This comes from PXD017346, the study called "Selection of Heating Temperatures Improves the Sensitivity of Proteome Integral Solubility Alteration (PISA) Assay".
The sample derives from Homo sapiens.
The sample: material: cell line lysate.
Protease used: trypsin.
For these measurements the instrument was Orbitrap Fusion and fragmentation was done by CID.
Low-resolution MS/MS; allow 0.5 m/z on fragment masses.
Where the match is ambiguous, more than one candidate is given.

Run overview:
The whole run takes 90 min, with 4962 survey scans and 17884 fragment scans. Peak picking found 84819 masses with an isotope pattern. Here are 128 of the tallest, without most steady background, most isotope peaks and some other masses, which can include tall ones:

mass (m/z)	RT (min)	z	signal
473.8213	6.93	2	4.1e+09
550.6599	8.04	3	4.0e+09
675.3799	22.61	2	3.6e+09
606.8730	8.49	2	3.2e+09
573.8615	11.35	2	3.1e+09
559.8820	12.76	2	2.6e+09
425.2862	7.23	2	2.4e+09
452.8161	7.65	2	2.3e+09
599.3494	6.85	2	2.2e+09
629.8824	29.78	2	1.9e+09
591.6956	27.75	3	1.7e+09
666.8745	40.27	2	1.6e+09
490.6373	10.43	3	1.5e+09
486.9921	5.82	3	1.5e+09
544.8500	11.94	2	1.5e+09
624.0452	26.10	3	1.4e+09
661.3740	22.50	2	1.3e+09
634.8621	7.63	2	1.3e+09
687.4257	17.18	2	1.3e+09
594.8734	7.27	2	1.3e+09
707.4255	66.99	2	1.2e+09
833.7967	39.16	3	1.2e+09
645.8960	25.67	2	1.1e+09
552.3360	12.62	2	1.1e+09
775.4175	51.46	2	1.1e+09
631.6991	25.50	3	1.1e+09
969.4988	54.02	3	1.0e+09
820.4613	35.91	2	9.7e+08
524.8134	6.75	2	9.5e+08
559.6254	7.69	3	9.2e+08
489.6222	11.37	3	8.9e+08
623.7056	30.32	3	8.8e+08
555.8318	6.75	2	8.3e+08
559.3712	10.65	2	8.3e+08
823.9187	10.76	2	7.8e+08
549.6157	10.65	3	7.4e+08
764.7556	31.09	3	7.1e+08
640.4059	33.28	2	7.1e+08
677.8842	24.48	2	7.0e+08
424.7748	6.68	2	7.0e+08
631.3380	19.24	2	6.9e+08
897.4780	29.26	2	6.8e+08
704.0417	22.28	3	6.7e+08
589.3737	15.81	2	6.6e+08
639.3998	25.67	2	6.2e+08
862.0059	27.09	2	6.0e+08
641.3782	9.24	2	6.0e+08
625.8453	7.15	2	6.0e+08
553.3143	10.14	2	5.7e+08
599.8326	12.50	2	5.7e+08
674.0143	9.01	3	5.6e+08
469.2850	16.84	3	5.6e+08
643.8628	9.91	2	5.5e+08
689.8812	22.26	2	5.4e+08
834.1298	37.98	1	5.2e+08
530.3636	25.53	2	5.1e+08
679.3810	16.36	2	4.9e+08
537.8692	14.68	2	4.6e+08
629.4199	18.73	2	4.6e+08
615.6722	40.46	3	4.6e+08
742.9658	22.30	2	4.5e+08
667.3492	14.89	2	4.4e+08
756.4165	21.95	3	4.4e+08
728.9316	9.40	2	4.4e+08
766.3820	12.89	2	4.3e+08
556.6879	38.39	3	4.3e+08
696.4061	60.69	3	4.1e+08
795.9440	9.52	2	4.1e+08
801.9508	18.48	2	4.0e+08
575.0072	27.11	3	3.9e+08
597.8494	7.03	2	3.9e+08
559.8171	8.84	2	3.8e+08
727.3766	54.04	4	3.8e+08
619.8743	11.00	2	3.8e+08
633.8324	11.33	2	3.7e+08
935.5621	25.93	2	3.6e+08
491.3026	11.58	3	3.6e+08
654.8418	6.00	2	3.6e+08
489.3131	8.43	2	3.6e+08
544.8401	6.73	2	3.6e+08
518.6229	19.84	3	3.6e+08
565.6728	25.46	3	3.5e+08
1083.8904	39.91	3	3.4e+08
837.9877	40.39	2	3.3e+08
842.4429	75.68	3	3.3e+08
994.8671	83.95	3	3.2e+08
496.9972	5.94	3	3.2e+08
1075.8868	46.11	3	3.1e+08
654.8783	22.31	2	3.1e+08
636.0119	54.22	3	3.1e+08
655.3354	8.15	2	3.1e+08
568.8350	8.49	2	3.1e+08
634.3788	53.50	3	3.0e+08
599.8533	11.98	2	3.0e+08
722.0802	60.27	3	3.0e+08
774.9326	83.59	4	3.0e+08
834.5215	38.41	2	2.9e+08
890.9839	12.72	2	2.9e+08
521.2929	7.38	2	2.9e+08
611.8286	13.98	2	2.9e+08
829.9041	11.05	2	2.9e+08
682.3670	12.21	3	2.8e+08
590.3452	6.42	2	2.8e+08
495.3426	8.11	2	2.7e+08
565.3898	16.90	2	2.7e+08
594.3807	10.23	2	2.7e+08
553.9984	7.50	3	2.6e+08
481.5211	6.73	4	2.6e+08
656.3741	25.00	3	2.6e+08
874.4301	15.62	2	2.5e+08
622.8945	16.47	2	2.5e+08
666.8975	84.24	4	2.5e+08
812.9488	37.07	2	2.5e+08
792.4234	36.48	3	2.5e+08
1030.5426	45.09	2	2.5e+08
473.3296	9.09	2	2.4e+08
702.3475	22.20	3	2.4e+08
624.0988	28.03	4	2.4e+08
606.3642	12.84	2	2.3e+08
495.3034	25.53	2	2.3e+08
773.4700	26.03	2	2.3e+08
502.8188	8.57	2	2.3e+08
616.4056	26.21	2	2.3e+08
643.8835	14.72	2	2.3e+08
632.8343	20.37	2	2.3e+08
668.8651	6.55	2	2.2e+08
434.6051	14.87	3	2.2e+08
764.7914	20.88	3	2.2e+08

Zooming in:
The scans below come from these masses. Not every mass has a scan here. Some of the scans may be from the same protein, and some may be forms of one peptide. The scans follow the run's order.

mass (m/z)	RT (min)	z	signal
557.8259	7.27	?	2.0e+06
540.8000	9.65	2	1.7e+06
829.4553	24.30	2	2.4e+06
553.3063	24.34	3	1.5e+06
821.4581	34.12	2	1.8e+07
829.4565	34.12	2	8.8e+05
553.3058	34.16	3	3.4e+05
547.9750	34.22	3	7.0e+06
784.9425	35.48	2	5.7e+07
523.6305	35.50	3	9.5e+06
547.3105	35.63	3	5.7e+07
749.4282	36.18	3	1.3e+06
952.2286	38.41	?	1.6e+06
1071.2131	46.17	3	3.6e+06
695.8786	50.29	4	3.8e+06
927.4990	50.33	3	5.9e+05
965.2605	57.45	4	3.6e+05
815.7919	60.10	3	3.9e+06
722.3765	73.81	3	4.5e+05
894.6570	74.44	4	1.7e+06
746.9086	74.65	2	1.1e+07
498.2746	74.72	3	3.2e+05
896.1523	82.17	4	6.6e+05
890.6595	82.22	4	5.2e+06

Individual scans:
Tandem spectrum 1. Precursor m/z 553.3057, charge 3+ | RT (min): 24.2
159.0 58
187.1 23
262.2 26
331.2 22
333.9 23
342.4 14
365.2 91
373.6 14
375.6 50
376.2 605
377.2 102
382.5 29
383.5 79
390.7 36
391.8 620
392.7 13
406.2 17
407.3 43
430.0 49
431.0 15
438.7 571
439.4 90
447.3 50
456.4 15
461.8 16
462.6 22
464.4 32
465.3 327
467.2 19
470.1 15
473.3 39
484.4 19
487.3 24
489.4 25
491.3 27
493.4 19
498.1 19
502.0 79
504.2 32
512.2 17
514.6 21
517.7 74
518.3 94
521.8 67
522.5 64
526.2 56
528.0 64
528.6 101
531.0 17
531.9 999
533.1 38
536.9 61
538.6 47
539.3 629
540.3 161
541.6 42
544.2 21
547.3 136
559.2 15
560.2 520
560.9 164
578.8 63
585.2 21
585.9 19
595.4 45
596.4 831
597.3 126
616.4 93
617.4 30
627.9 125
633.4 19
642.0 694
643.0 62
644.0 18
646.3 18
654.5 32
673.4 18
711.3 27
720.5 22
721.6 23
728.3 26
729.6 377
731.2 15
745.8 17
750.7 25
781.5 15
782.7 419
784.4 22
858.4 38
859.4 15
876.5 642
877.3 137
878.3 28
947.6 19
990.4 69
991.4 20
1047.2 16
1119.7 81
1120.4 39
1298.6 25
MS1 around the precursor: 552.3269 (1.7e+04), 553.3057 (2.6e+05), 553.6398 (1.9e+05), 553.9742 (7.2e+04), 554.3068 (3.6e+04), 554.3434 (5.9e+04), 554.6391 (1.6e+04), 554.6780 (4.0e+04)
Interpreted peaks: 376.2 y1; 539.3 y2; 596.4 y3; 782.7 y4; 391.8 y4++; 465.3 y5++; 521.8 y6++; 331.2 b1; 487.3 b3; 616.4 b4; 729.6 b5; 365.2 b5++; 876.5 b6; 438.7 b6++; 531.9 b7++; 1119.7 b8; 560.2 b8++; 642.0 b9++; 547.3 precursor-H2O+++; 159.0 Imm-W; 377.2 y1 13C; 540.3 y2 13C; 597.3 y3 13C; 617.4 b4 13C; 877.3 b6 13C
Rank 1: [TMT6plex]-TVGEIM[Oxidation]WGYK[TMT6plex]
Certainty: 0.99
Protein: Isoform 1 of Scavenger receptor class B member 1 (SCARB1, Q8WTV0-2) (or a close relative)

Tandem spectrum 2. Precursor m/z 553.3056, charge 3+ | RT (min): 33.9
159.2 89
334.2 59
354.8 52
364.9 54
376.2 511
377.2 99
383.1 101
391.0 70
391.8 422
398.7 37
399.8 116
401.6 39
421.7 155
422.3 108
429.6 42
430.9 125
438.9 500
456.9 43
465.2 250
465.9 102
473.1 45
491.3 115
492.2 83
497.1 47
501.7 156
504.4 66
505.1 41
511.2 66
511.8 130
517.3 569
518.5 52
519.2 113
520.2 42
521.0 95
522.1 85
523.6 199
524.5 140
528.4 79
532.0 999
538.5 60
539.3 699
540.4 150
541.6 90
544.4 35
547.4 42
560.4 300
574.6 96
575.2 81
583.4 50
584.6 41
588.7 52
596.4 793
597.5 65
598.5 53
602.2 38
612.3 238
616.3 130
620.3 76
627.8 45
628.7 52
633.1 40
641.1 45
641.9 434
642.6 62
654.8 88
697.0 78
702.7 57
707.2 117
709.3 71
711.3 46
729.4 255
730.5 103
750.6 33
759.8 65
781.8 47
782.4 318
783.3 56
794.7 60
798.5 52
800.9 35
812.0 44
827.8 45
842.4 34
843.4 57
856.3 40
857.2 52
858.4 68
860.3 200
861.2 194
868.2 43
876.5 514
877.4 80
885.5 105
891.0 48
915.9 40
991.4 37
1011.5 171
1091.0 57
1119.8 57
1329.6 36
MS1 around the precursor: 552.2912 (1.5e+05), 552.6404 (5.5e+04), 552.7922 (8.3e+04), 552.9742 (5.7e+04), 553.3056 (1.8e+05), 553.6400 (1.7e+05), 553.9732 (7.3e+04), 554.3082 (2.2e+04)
The same precursor as scan 1, but 10 min later. The peaks in common include that scan's b8++, b9++, y1, y2, y3, y4, y4++ and y5++.
Interpreted peaks: 376.2 y1; 539.3 y2; 596.4 y3; 782.4 y4; 391.8 y4++; 465.2 y5++; 616.3 b4; 729.4 b5; 876.5 b6; 438.9 b6++; 532.0 b7++; 560.4 b8++; 641.9 b9++; 858.4 b6-H2O; 159.2 Imm-W; 377.2 y1 13C; 540.4 y2 13C; 597.5 y3 13C; 730.5 b5 13C; 783.3 y4 13C; 877.4 b6 13C
Rank 1: [TMT6plex]-TVGEIM[Oxidation]WGYK[TMT6plex]
Certainty: 0.99
Protein: Isoform 1 of Scavenger receptor class B member 1 (SCARB1, Q8WTV0-2) (or a close relative)

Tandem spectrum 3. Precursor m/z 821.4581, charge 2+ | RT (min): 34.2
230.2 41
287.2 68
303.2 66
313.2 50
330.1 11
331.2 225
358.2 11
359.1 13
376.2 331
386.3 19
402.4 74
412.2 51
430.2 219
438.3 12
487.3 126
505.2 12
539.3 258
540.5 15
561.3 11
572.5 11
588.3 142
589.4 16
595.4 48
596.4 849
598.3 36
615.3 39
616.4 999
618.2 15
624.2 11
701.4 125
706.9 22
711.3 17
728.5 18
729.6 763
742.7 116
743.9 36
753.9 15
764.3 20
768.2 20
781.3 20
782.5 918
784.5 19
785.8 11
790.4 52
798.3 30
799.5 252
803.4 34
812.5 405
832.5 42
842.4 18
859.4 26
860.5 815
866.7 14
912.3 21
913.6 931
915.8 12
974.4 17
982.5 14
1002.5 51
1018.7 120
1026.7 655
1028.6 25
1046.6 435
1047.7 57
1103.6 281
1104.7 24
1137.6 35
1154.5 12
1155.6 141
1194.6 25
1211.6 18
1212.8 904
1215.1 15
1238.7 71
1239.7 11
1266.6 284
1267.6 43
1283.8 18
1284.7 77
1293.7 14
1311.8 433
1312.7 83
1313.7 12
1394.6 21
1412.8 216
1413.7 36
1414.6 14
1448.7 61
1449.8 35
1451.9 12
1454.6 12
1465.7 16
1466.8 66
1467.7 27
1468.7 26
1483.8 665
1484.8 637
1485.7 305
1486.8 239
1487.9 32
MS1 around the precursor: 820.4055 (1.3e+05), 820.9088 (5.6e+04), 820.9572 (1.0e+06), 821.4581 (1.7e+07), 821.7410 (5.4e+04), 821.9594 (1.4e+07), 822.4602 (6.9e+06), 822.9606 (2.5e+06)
Against scan 2, this peptide measures about 15.99 Da lighter. Shared peaks include that scan's b4, b5, y1, y2, y3 and y4. Shifted by that mass: scan 2's b6 to 860.5.
Interpreted peaks: 376.2 y1; 539.3 y2; 596.4 y3; 782.5 y4; 913.6 y5; 1026.7 y6; 1155.6 y7; 1212.8 y8; 1311.8 y9; 331.2 b1; 430.2 b2; 487.3 b3; 616.4 b4; 729.6 b5; 860.5 b6; 1046.6 b7; 1103.6 b8; 1266.6 b9; 1137.6 y7-H2O; 1194.6 y8-H2O; 412.2 b2-H2O; 598.3 b4-H2O; 1028.6 b7-H2O; 303.2 a1; 402.4 a2; 588.3 a4; 701.4 a5; 832.5 a6; 1018.7 a7; 1238.7 a9; 812.5 precursor-H2O++; 540.5 y2 13C; 1047.7 b7 13C; 1104.7 b8 13C; 1267.6 b9 13C; 1312.7 y9 13C
Rank 1: [TMT6plex]-TVGEIMWGYK[TMT6plex]
Certainty: 0.99
Protein: Isoform 1 of Scavenger receptor class B member 1 (SCARB1, Q8WTV0-2) (or a close relative)

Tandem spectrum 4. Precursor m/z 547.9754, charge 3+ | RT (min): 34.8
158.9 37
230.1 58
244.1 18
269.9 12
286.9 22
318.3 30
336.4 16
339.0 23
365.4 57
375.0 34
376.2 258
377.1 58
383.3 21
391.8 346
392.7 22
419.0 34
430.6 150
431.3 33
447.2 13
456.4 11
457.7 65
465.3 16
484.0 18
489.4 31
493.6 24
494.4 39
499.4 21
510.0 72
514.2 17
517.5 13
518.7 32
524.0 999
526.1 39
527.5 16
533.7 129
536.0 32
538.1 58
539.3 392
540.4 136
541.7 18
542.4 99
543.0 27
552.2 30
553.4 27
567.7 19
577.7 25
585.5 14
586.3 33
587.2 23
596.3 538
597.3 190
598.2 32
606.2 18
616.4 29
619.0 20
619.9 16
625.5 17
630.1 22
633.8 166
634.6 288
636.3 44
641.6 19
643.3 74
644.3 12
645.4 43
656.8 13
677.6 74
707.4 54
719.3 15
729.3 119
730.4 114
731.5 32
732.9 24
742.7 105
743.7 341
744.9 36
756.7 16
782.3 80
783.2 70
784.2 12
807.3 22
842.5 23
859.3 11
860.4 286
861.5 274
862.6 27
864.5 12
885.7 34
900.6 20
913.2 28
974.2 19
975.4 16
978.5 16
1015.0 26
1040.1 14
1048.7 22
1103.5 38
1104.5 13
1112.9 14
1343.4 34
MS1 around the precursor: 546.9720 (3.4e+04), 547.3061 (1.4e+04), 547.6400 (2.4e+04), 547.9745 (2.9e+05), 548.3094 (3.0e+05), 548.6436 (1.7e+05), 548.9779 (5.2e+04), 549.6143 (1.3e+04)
The same neutral mass as scan 3, at another charge. Recurring here: that scan's b4, b5, b6, b8, y1, y2, y3 and y4.
Interpreted peaks: 376.2 y1; 539.3 y2; 596.3 y3; 782.3 y4; 391.8 y4++; 616.4 b4; 729.3 b5; 860.4 b6; 430.6 b6++; 524.0 b7++; 1103.5 b8; 552.2 b8++; 633.8 b9++; 158.9 Imm-W; 377.1 y1 13C; 540.4 y2 13C; 597.3 y3 13C; 1104.5 b8 13C
Rank 1: [TMT6plex]-TVGEIMWGYK[TMT6plex]
Certainty: 0.99
Protein: Isoform 1 of Scavenger receptor class B member 1 (SCARB1, Q8WTV0-2) (or a close relative)

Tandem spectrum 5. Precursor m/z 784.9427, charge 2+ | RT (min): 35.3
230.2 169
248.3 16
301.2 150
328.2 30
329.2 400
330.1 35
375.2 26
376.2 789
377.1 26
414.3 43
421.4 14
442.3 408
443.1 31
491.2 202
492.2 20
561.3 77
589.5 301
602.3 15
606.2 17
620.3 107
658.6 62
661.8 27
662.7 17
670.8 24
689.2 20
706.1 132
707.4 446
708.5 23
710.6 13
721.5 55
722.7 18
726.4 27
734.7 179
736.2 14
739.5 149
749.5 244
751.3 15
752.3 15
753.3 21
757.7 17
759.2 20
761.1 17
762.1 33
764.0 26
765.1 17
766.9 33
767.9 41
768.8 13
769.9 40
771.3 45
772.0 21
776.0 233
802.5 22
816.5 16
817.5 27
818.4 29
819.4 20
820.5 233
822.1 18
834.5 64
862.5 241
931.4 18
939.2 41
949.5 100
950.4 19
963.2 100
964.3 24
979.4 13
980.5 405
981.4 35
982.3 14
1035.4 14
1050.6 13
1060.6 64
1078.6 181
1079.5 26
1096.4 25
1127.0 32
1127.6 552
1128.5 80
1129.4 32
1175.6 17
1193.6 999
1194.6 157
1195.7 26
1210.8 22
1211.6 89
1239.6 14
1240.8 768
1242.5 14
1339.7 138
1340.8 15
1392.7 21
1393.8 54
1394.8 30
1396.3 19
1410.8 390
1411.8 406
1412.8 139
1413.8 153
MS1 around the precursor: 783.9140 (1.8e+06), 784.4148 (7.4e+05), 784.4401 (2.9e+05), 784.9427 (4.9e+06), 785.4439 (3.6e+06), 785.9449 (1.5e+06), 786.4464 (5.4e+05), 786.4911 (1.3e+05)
Interpreted peaks: 376.2 y1; 491.2 y2; 620.3 y3; 707.4 y4; 820.5 y5; 980.5 y6; 1127.6 y7; 1240.8 y8; 329.2 b1; 442.3 b2; 589.5 b3; 749.5 b4; 862.5 b5; 949.5 b6; 1078.6 b7; 1193.6 b8; 802.5 y5-H2O; 1060.6 b7-H2O; 301.2 a1; 414.3 a2; 561.3 a3; 721.5 a4; 834.5 a5; 776.0 precursor-H2O++; 377.1 y1 13C; 443.1 b2 13C; 492.2 y2 13C; 708.5 y4 13C; 950.4 b6 13C; 981.4 y6 13C; 1079.5 b7 13C; 1128.5 y7 13C; 1194.6 b8 13C
Rank 1: [TMT6plex]-VLFC[Carbamidomethyl]LSEDK[TMT6plex]
Certainty: 0.99
Protein: Cofilin-1 (CFL1, P23528)

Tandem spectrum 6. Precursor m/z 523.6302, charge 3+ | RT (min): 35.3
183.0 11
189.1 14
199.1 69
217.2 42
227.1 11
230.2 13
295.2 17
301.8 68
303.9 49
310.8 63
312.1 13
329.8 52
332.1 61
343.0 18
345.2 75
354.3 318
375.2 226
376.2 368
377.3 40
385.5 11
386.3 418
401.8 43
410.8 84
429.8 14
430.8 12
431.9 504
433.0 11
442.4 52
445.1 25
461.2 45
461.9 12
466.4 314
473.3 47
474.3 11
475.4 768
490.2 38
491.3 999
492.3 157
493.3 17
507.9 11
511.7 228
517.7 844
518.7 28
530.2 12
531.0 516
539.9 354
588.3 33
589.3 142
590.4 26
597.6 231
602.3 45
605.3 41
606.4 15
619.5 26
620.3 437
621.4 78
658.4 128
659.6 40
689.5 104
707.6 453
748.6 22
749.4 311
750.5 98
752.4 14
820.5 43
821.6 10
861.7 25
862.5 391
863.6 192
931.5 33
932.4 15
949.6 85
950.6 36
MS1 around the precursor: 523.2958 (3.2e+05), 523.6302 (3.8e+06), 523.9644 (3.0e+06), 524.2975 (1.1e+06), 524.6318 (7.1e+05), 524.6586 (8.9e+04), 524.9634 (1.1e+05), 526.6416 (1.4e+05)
Same neutral mass as scan 5, in a different charge state and at about the same time. The peaks in common include that scan's b3, b4, b5, b6, y1, y2, y3 and y5.
Interpreted peaks: 376.2 y1; 491.3 y2; 620.3 y3; 310.8 y3++; 354.3 y4++; 820.5 y5; 410.8 y5++; 442.4 b2; 589.3 b3; 749.4 b4; 375.2 b4++; 862.5 b5; 431.9 b5++; 949.6 b6; 475.4 b6++; 539.9 b7++; 597.6 b8++; 473.3 y2-H2O; 602.3 y3-H2O; 345.2 y4-H2O++; 401.8 y5-H2O++; 931.5 b6-H2O; 466.4 b6-H2O++; 531.0 b7-H2O++; 588.3 b8-H2O++; 517.7 precursor-H2O+++; 377.3 y1 13C; 474.3 y2-H2O 13C; 492.3 y2 13C; 590.4 b3 13C; 621.4 y3 13C; 750.5 b4 13C; 821.6 y5 13C; 863.6 b5 13C; 932.4 b6-H2O 13C; 950.6 b6 13C
Rank 1: [TMT6plex]-VLFC[Carbamidomethyl]LSEDK[TMT6plex]
Certainty: 0.99
Protein: Cofilin-1 (CFL1, P23528)

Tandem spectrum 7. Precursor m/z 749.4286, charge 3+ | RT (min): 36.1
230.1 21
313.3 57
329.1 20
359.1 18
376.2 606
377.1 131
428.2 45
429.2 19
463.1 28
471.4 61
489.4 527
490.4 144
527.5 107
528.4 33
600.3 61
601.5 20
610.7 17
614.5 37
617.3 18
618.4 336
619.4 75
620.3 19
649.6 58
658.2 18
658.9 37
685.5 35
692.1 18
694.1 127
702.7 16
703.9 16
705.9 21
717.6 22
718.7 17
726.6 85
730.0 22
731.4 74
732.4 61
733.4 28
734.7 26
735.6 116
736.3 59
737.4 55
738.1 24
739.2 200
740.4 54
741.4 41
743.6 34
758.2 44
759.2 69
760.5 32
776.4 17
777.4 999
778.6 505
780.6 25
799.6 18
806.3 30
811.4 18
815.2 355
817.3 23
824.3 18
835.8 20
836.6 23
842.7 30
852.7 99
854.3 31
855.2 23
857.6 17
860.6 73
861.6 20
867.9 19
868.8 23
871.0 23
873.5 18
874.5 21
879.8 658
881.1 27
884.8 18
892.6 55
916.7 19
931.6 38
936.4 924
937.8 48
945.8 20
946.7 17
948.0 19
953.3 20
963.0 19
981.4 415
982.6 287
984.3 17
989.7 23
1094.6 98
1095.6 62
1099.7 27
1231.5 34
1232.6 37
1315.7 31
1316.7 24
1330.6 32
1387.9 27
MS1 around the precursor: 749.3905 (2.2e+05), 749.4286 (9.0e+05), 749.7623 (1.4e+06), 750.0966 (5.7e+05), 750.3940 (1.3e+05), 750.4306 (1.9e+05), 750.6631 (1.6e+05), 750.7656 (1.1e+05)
Interpreted peaks: 376.2 y1; 489.4 y2; 618.4 y3; 731.4 y4; 931.6 y6; 735.6 y11++; 428.2 b2; 527.5 b3; 614.5 b4; 777.4 b5; 874.5 b6; 1099.7 b8; 1315.7 b10; 694.1 b11++; 815.2 b13++; 879.8 b14++; 936.4 b15++; 471.4 y2-H2O; 726.6 y11-H2O++; 377.1 y1 13C; 490.4 y2 13C; 528.4 b3 13C; 619.4 y3 13C; 778.6 b5 13C; 1316.7 b10 13C
Rank 1: [TMT6plex]-VVVSYPPQSEAELELK[TMT6plex]
Certainty: 0.50
Runners-up: [TMT6plex]-VVVSYPPQSEAEIELK[TMT6plex], 0.50
Protein: E3 ubiquitin-protein ligase SH3RF1 (SH3RF1, Q7Z6J0) (or a close relative)

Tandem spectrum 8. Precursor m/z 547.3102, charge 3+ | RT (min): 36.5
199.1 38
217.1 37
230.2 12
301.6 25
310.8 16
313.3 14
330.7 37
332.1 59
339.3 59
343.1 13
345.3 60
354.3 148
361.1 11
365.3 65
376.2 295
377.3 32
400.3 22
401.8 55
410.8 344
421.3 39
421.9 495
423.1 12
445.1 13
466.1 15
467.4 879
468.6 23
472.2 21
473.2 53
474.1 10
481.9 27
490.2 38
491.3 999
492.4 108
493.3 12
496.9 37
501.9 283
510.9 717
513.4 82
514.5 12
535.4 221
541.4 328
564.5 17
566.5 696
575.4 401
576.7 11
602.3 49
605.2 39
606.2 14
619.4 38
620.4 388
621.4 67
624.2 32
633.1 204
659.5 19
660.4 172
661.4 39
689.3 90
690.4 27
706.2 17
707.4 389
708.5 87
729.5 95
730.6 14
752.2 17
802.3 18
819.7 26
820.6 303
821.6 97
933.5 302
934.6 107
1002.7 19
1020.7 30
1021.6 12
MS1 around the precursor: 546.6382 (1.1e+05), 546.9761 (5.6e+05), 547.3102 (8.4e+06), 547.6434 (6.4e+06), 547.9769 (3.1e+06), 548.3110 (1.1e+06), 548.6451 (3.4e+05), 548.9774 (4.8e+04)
Against scan 5, this peptide measures about 71.04 Da heavier. Recurring here: scan 5's y1, y2, y3 and y4. Moved by the same mass: that scan's b1 to 400.3 (b2 here), b2 to 513.4 (b3 here), b3 to 660.4 (b4 here), b5 to 933.5 (b6 here), b6 to 1020.7 (b7 here).
Interpreted peaks: 376.2 y1; 491.3 y2; 620.4 y3; 707.4 y4; 354.3 y4++; 400.3 b2; 513.4 b3; 660.4 b4; 933.5 b6; 467.4 b6++; 1020.7 b7; 510.9 b7++; 575.4 b8++; 633.1 b9++; 473.2 y2-H2O; 602.3 y3-H2O; 481.9 y6-H2O++; 501.9 b7-H2O++; 566.5 b8-H2O++; 410.8 y5++ or b5++; 820.6 y5 or b5; 541.4 precursor-H2O+++; 377.3 y1 13C; 474.1 y2-H2O 13C; 492.4 y2 13C; 514.5 b3 13C; 621.4 y3 13C; 708.5 y4 13C; 934.6 b6 13C; 1021.6 b7 13C
Rank 1: [TMT6plex]-AVLFC[Carbamidomethyl]LSEDK[TMT6plex]
Certainty: 0.99
Protein: Cofilin-1 (CFL1, P23528)

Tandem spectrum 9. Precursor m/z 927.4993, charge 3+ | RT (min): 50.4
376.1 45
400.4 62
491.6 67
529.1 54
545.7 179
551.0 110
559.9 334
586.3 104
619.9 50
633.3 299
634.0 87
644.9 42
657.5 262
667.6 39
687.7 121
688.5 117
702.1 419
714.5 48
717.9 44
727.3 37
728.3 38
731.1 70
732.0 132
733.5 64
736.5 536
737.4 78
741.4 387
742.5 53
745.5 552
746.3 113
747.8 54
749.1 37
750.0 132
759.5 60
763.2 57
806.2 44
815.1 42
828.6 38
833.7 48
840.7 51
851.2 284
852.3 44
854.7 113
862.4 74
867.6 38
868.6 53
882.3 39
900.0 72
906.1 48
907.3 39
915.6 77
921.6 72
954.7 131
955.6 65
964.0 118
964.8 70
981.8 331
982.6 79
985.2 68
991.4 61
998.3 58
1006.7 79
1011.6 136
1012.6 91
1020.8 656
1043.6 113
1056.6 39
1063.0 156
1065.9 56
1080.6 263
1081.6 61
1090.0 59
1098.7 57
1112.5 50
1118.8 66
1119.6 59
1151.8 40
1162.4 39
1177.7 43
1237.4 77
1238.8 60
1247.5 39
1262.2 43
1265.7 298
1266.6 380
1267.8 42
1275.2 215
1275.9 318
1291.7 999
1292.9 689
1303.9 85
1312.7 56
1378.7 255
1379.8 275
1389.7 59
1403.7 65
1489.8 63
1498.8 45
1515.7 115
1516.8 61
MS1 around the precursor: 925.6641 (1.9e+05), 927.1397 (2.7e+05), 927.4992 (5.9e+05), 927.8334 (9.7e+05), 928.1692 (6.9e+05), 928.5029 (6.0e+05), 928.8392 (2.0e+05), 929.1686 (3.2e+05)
Interpreted peaks: 741.4 y7; 854.7 y8; 1080.6 y10; 1291.7 y12; 1378.7 y13; 1515.7 y14; 1063.0 y19++; 400.4 b2; 586.3 b3; 657.5 b4; 868.6 b6; 1118.8 b8; 559.9 b8++; 1265.7 b9; 633.3 b9++; 702.1 b10++; 1489.8 b11; 745.5 b11++; 851.2 b13++; 964.0 b15++; 1020.8 b16++; 1275.2 b21++; 1303.9 b22++; 1011.6 b16-H2O++; 736.5 b11-H2O++ or b5-H2O; 1266.6 b21-NH3++ or b21-H2O++; 742.5 y7 13C; 1081.6 y10 13C; 1119.6 b8 13C; 1292.9 y12 13C; 1379.8 y13 13C; 1516.8 y14 13C
Rank 1: [TMT6plex]-GLWAPNLHFHSPNPEIPALLDGR
Certainty: 0.99
Protein: Fatty acid synthase (FASN, P49327)

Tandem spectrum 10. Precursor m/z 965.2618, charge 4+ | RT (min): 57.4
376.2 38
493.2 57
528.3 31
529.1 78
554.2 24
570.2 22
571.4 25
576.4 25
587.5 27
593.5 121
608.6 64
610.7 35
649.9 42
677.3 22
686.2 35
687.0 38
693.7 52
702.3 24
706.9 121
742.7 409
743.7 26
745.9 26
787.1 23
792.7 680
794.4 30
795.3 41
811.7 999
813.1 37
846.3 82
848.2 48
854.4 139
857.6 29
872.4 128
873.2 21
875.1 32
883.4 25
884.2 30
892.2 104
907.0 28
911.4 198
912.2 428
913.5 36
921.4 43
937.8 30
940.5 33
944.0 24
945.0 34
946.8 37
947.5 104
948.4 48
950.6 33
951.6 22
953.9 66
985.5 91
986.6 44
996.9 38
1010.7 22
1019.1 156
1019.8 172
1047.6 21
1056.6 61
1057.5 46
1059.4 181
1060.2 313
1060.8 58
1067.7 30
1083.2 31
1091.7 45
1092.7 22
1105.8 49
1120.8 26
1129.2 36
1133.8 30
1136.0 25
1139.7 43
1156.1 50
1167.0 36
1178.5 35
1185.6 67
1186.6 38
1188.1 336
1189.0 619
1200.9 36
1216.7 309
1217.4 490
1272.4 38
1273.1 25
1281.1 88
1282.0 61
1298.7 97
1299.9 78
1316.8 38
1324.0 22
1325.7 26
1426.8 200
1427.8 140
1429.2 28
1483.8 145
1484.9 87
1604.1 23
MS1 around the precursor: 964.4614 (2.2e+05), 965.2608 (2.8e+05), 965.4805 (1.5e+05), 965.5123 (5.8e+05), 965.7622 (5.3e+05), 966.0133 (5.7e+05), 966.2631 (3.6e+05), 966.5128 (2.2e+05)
Interpreted peaks: 911.4 y17++; 706.9 y20+++; 1139.7 y21++; 1188.1 y22++; 792.7 y22+++; 1216.7 y23++; 811.7 y23+++; 1281.1 y24++; 892.2 y25+++; 872.4 b5; 985.5 b6; 1056.6 b7; 1185.6 b8; 593.5 b8++; 1298.7 b9; 1426.8 b10; 1483.8 b11; 742.7 b11++; 1019.1 b16++; 986.6 b6 13C; 1057.5 b7 13C; 1186.6 b8 13C; 1299.9 b9 13C; 1427.8 b10 13C; 1484.9 b11 13C
Rank 1: [TMT6plex]-VEEVWLAELQGPC[Carbamidomethyl]PQAPPLEPGAQALAYRPVSR
Certainty: 0.99
Protein: Zinc finger protein 395 (ZNF395, Q9H8N7)

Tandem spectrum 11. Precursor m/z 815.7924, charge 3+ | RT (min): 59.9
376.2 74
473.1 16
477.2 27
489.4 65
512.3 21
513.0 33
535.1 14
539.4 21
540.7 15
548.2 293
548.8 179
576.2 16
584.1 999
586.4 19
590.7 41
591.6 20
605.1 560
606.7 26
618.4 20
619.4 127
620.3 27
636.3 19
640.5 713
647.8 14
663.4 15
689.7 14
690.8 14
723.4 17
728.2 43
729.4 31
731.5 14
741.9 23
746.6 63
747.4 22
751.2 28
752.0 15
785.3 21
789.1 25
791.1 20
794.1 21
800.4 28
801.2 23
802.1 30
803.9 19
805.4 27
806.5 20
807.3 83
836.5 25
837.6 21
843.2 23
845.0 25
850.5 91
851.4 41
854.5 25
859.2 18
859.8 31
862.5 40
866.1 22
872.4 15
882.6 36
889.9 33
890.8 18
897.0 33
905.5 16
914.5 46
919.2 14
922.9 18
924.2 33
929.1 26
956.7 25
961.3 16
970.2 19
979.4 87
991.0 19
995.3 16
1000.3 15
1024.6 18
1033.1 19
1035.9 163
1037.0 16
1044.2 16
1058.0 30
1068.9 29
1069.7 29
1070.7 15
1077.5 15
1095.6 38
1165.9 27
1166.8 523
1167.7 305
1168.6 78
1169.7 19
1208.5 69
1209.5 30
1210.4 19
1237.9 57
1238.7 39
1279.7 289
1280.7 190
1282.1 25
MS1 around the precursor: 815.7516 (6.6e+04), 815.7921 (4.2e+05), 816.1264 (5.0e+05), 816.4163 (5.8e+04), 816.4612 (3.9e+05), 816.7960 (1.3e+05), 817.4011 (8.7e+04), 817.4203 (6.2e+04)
Interpreted peaks: 489.4 y2; 618.4 y3; 746.6 y4; 1166.8 y8; 584.1 y8++; 1237.9 y9; 619.4 y9++; 1095.6 b7; 548.2 b7++; 605.1 b8++; 1279.7 b9; 640.5 b9++; 794.1 b12++; 850.5 b13++; 914.5 b14++; 979.4 b15++; 1035.9 b16++; 747.4 y4 13C; 1167.7 y8 13C; 1238.7 y9 13C; 1280.7 b9 13C
Rank 1: [TMT6plex]-HSYFMEAIAPPLLQELK[TMT6plex]
Certainty: 0.99
Protein: Fatty acid synthase (FASN, P49327)

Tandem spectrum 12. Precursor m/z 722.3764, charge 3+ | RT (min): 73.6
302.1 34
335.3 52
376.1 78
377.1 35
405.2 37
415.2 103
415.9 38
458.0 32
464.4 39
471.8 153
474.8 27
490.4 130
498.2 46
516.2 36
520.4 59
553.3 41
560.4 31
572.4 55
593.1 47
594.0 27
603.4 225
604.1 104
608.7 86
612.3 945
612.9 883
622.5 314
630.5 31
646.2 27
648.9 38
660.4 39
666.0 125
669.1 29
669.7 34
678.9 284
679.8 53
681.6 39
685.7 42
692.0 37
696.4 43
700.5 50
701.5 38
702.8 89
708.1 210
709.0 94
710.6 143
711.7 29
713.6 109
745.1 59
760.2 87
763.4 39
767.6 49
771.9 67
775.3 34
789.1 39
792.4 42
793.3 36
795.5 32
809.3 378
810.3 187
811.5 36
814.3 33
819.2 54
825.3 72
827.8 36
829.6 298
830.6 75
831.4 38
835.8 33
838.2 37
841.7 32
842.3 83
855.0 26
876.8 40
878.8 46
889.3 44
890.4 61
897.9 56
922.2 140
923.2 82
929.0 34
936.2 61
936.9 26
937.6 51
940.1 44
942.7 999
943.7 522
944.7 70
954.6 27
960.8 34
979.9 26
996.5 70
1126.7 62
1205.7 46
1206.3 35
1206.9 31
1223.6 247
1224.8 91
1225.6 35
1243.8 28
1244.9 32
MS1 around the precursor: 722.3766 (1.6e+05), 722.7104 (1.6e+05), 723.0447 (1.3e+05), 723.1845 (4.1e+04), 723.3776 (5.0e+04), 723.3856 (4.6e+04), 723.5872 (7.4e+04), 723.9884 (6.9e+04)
Interpreted peaks: 335.3 y2; 708.1 y5; 809.3 y6; 922.2 y7; 1223.6 y10; 612.3 y10++; 553.3 b3; 700.5 b4; 829.6 b5; 415.2 b5++; 942.7 b6; 1243.8 b9; 622.5 b9++; 678.9 b10++; 603.4 y10-H2O++; 709.0 y5 13C; 810.3 y6 13C; 830.6 b5 13C; 923.2 y7 13C; 943.7 b6 13C; 1224.8 y10 13C
Rank 1: [TMT6plex]-PLLFEIPGFLTDEEC[Carbamidomethyl]R
Certainty: 0.99
Protein: Transmembrane prolyl 4-hydroxylase (P4HTM, Q9NXG6)

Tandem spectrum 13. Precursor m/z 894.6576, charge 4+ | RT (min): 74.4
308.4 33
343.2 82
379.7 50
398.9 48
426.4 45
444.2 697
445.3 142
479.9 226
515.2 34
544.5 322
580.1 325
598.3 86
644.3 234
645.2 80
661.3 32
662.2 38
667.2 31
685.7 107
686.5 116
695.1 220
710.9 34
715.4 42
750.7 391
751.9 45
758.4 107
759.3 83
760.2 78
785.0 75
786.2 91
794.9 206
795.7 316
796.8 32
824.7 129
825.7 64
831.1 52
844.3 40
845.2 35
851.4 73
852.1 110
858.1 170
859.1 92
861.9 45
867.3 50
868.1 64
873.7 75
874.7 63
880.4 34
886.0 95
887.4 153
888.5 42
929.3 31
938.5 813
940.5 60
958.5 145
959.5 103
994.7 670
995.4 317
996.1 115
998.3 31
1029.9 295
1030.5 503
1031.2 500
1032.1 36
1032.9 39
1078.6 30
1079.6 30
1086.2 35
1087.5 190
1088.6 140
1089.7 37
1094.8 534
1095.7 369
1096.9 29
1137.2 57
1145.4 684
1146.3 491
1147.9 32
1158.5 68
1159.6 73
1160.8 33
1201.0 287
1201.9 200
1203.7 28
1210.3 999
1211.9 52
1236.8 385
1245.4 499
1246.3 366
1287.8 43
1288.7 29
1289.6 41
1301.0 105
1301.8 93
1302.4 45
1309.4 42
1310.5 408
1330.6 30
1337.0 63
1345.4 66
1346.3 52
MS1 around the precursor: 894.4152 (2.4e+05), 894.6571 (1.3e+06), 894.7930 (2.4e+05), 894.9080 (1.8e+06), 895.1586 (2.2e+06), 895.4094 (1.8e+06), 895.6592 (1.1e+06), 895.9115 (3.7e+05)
Interpreted peaks: 858.1 y13++; 994.7 y15++; 1029.9 y16++; 1094.8 y17++; 1145.4 y18++; 1245.4 y20++; 343.2 b1; 444.2 b2; 598.3 b4; 758.4 b5; 887.4 b6; 958.5 b7; 479.9 b7++; 1087.5 b8; 1158.5 b9; 1287.8 b10; 644.3 b10++; 695.1 b11++; 794.9 b13++; 996.1 b16-H2O++; 445.3 b2 13C; 888.5 b6 13C; 959.5 b7 13C; 1088.6 b8 13C; 1288.7 b10 13C
Rank 1: [TMT6plex]-LTPGC[Carbamidomethyl]EAEAETEAIC[Carbamidomethyl]FFVQQFTDM[Oxidation]EHNR
Certainty: 0.99
Protein: Fatty acid synthase (FASN, P49327)

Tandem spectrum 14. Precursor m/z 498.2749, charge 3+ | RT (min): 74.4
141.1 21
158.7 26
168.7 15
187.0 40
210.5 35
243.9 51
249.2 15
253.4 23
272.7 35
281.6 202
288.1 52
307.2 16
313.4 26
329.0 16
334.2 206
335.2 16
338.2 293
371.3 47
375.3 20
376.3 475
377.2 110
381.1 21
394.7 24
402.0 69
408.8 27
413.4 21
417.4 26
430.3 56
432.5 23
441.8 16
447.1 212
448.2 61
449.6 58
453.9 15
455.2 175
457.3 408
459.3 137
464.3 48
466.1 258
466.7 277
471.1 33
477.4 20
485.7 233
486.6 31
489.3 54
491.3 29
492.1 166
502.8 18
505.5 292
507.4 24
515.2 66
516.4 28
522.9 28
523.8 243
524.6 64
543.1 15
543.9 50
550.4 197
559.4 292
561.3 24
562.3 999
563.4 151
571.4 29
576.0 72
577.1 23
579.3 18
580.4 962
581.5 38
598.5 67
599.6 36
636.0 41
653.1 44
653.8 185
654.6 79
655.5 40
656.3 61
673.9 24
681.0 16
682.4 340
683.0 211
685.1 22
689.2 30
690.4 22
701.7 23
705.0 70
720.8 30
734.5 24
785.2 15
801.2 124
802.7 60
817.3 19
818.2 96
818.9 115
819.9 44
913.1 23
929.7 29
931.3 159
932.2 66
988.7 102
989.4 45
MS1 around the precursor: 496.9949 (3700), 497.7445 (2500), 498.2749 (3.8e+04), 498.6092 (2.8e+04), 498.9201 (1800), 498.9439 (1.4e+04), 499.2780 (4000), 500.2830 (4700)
Interpreted peaks: 376.3 y1; 505.5 y2; 562.3 y3; 281.6 y3++; 338.2 y4++; 459.3 y6++; 523.8 y7++; 580.4 y8++; 653.8 y9++; 682.4 y10++; 187.0 b2; 334.2 b3; 447.1 b4; 818.2 b7; 931.3 b8; 466.7 b8++; 988.7 b9; 559.4 b10++; 457.3 b8-H2O++; 485.7 b9-H2O++; 550.4 b10-H2O++; 377.2 y1 13C; 448.2 b4 13C; 563.4 y3 13C; 932.2 b8 13C
Rank 1: [Acetyl]-SGFLEELLGEK[TMT6plex]
Certainty: 0.99
Protein: Nucleoredoxin (NXN, Q6DKJ4)

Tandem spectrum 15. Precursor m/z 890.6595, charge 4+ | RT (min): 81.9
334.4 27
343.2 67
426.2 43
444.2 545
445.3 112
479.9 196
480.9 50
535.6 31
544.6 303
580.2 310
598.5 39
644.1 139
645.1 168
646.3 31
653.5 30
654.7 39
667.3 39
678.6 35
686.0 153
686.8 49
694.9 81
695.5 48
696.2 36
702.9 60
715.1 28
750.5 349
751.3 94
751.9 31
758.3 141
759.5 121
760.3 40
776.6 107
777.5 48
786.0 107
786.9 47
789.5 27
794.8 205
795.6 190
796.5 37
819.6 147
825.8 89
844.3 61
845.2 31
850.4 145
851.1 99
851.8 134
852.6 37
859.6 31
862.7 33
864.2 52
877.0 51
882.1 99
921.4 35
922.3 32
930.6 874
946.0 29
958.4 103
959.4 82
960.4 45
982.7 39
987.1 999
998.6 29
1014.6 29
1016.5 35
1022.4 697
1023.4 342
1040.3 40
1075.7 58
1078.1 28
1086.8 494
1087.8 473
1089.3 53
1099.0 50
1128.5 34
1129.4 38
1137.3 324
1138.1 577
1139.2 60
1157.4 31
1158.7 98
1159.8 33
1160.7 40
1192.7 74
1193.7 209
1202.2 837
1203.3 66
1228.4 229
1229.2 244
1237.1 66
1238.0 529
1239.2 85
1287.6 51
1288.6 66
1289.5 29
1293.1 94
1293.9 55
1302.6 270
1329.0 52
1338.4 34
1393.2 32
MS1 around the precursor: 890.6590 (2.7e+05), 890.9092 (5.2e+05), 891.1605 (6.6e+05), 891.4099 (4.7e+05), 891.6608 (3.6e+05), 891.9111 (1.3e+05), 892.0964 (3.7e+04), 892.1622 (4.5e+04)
Against scan 13, this peptide measures about 15.99 Da lighter. Shared peaks include that scan's b1, b2, b4, b5, b7, b7++, b9 and b11++. Shifted by that mass, divided by the ion's charge: scan 13's y17++ to 1086.8, y18++ to 1137.3, y20++ to 1237.1.
Interpreted peaks: 776.6 y12++; 1022.4 y16++; 1086.8 y17++; 1137.3 y18++; 1237.1 y20++; 343.2 b1; 444.2 b2; 598.5 b4; 758.3 b5; 958.4 b7; 479.9 b7++; 1158.7 b9; 694.9 b11++; 851.8 b14++; 445.3 b2 13C; 1159.8 b9 13C
Rank 1: [TMT6plex]-LTPGC[Carbamidomethyl]EAEAETEAIC[Carbamidomethyl]FFVQQFTDMEHNR
Certainty: 0.99
Protein: Fatty acid synthase (FASN, P49327)

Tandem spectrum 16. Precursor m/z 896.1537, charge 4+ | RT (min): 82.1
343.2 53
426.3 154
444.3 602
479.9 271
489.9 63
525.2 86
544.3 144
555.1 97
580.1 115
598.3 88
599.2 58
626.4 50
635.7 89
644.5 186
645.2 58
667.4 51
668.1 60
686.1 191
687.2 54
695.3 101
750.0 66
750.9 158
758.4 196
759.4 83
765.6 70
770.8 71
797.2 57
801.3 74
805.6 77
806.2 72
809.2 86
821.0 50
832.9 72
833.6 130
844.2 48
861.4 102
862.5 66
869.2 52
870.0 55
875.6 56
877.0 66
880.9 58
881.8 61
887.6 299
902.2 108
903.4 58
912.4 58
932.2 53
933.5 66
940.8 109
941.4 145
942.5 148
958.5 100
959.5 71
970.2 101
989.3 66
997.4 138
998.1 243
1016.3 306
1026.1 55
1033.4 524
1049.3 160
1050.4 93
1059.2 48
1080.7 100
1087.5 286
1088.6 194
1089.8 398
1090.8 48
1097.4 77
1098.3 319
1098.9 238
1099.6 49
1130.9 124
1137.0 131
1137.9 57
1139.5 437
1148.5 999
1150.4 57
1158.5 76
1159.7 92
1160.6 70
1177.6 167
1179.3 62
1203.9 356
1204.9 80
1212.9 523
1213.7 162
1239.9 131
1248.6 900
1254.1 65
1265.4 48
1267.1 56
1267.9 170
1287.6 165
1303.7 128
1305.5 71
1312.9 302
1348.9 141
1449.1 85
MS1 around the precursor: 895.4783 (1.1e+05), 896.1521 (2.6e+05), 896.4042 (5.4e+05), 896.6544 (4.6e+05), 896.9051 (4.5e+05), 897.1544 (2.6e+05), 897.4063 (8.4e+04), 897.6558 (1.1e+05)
Interpreted peaks: no ion series assigned
Rank 1: unknown

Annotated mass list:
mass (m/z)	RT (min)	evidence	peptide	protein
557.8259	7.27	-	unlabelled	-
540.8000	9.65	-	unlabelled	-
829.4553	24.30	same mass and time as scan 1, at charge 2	[TMT6plex]-TVGEIM[Oxidation]WGYK[TMT6plex]	SCARB1 (or a close relative)
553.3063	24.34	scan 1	[TMT6plex]-TVGEIM[Oxidation]WGYK[TMT6plex]	SCARB1 (or a close relative)
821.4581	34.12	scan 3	[TMT6plex]-TVGEIMWGYK[TMT6plex]	SCARB1 (or a close relative)
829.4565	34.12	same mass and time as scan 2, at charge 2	[TMT6plex]-TVGEIM[Oxidation]WGYK[TMT6plex]	SCARB1 (or a close relative)
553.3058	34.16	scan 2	[TMT6plex]-TVGEIM[Oxidation]WGYK[TMT6plex]	SCARB1 (or a close relative)
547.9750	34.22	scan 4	[TMT6plex]-TVGEIMWGYK[TMT6plex]	SCARB1 (or a close relative)
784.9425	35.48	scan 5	[TMT6plex]-VLFC[Carbamidomethyl]LSEDK[TMT6plex]	CFL1
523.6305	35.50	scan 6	[TMT6plex]-VLFC[Carbamidomethyl]LSEDK[TMT6plex]	CFL1
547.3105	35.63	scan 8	[TMT6plex]-AVLFC[Carbamidomethyl]LSEDK[TMT6plex]	CFL1
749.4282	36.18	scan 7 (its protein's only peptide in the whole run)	[TMT6plex]-VVVSYPPQSEAELELK[TMT6plex] (I or L uncertain)	SH3RF1 (or a close relative) (rests on one peptide)
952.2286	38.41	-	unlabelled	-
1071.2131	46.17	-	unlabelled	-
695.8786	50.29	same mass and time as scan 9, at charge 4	[TMT6plex]-GLWAPNLHFHSPNPEIPALLDGR	FASN
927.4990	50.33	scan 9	[TMT6plex]-GLWAPNLHFHSPNPEIPALLDGR	FASN
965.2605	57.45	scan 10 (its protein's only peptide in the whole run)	[TMT6plex]-VEEVWLAELQGPC[Carbamidomethyl]PQAPPLEPGAQALAYRPVSR	ZNF395 (rests on one peptide)
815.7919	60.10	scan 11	[TMT6plex]-HSYFMEAIAPPLLQELK[TMT6plex]	FASN
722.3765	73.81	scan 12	[TMT6plex]-PLLFEIPGFLTDEEC[Carbamidomethyl]R	P4HTM
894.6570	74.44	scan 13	[TMT6plex]-LTPGC[Carbamidomethyl]EAEAETEAIC[Carbamidomethyl]FFVQQFTDM[Oxidation]EHNR	FASN
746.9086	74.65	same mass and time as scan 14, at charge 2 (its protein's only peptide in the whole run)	[Acetyl]-SGFLEELLGEK[TMT6plex]	NXN (rests on one peptide)
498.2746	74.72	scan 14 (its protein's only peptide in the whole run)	[Acetyl]-SGFLEELLGEK[TMT6plex]	NXN (rests on one peptide)
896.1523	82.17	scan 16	unlabelled	-
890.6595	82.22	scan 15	[TMT6plex]-LTPGC[Carbamidomethyl]EAEAETEAIC[Carbamidomethyl]FFVQQFTDMEHNR	FASN

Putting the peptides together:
- Scans 5, 6 and 8: 2 peptides of Cofilin-1 (CFL1, P23528). These scans cover residues 35-44 of its 166 residues.
- Scans 9, 11, 13 and 15: 3 peptides of Fatty acid synthase (FASN, P49327). These scans cover residues 351-373, 683-699 and 2355-2382 of its 2511 residues.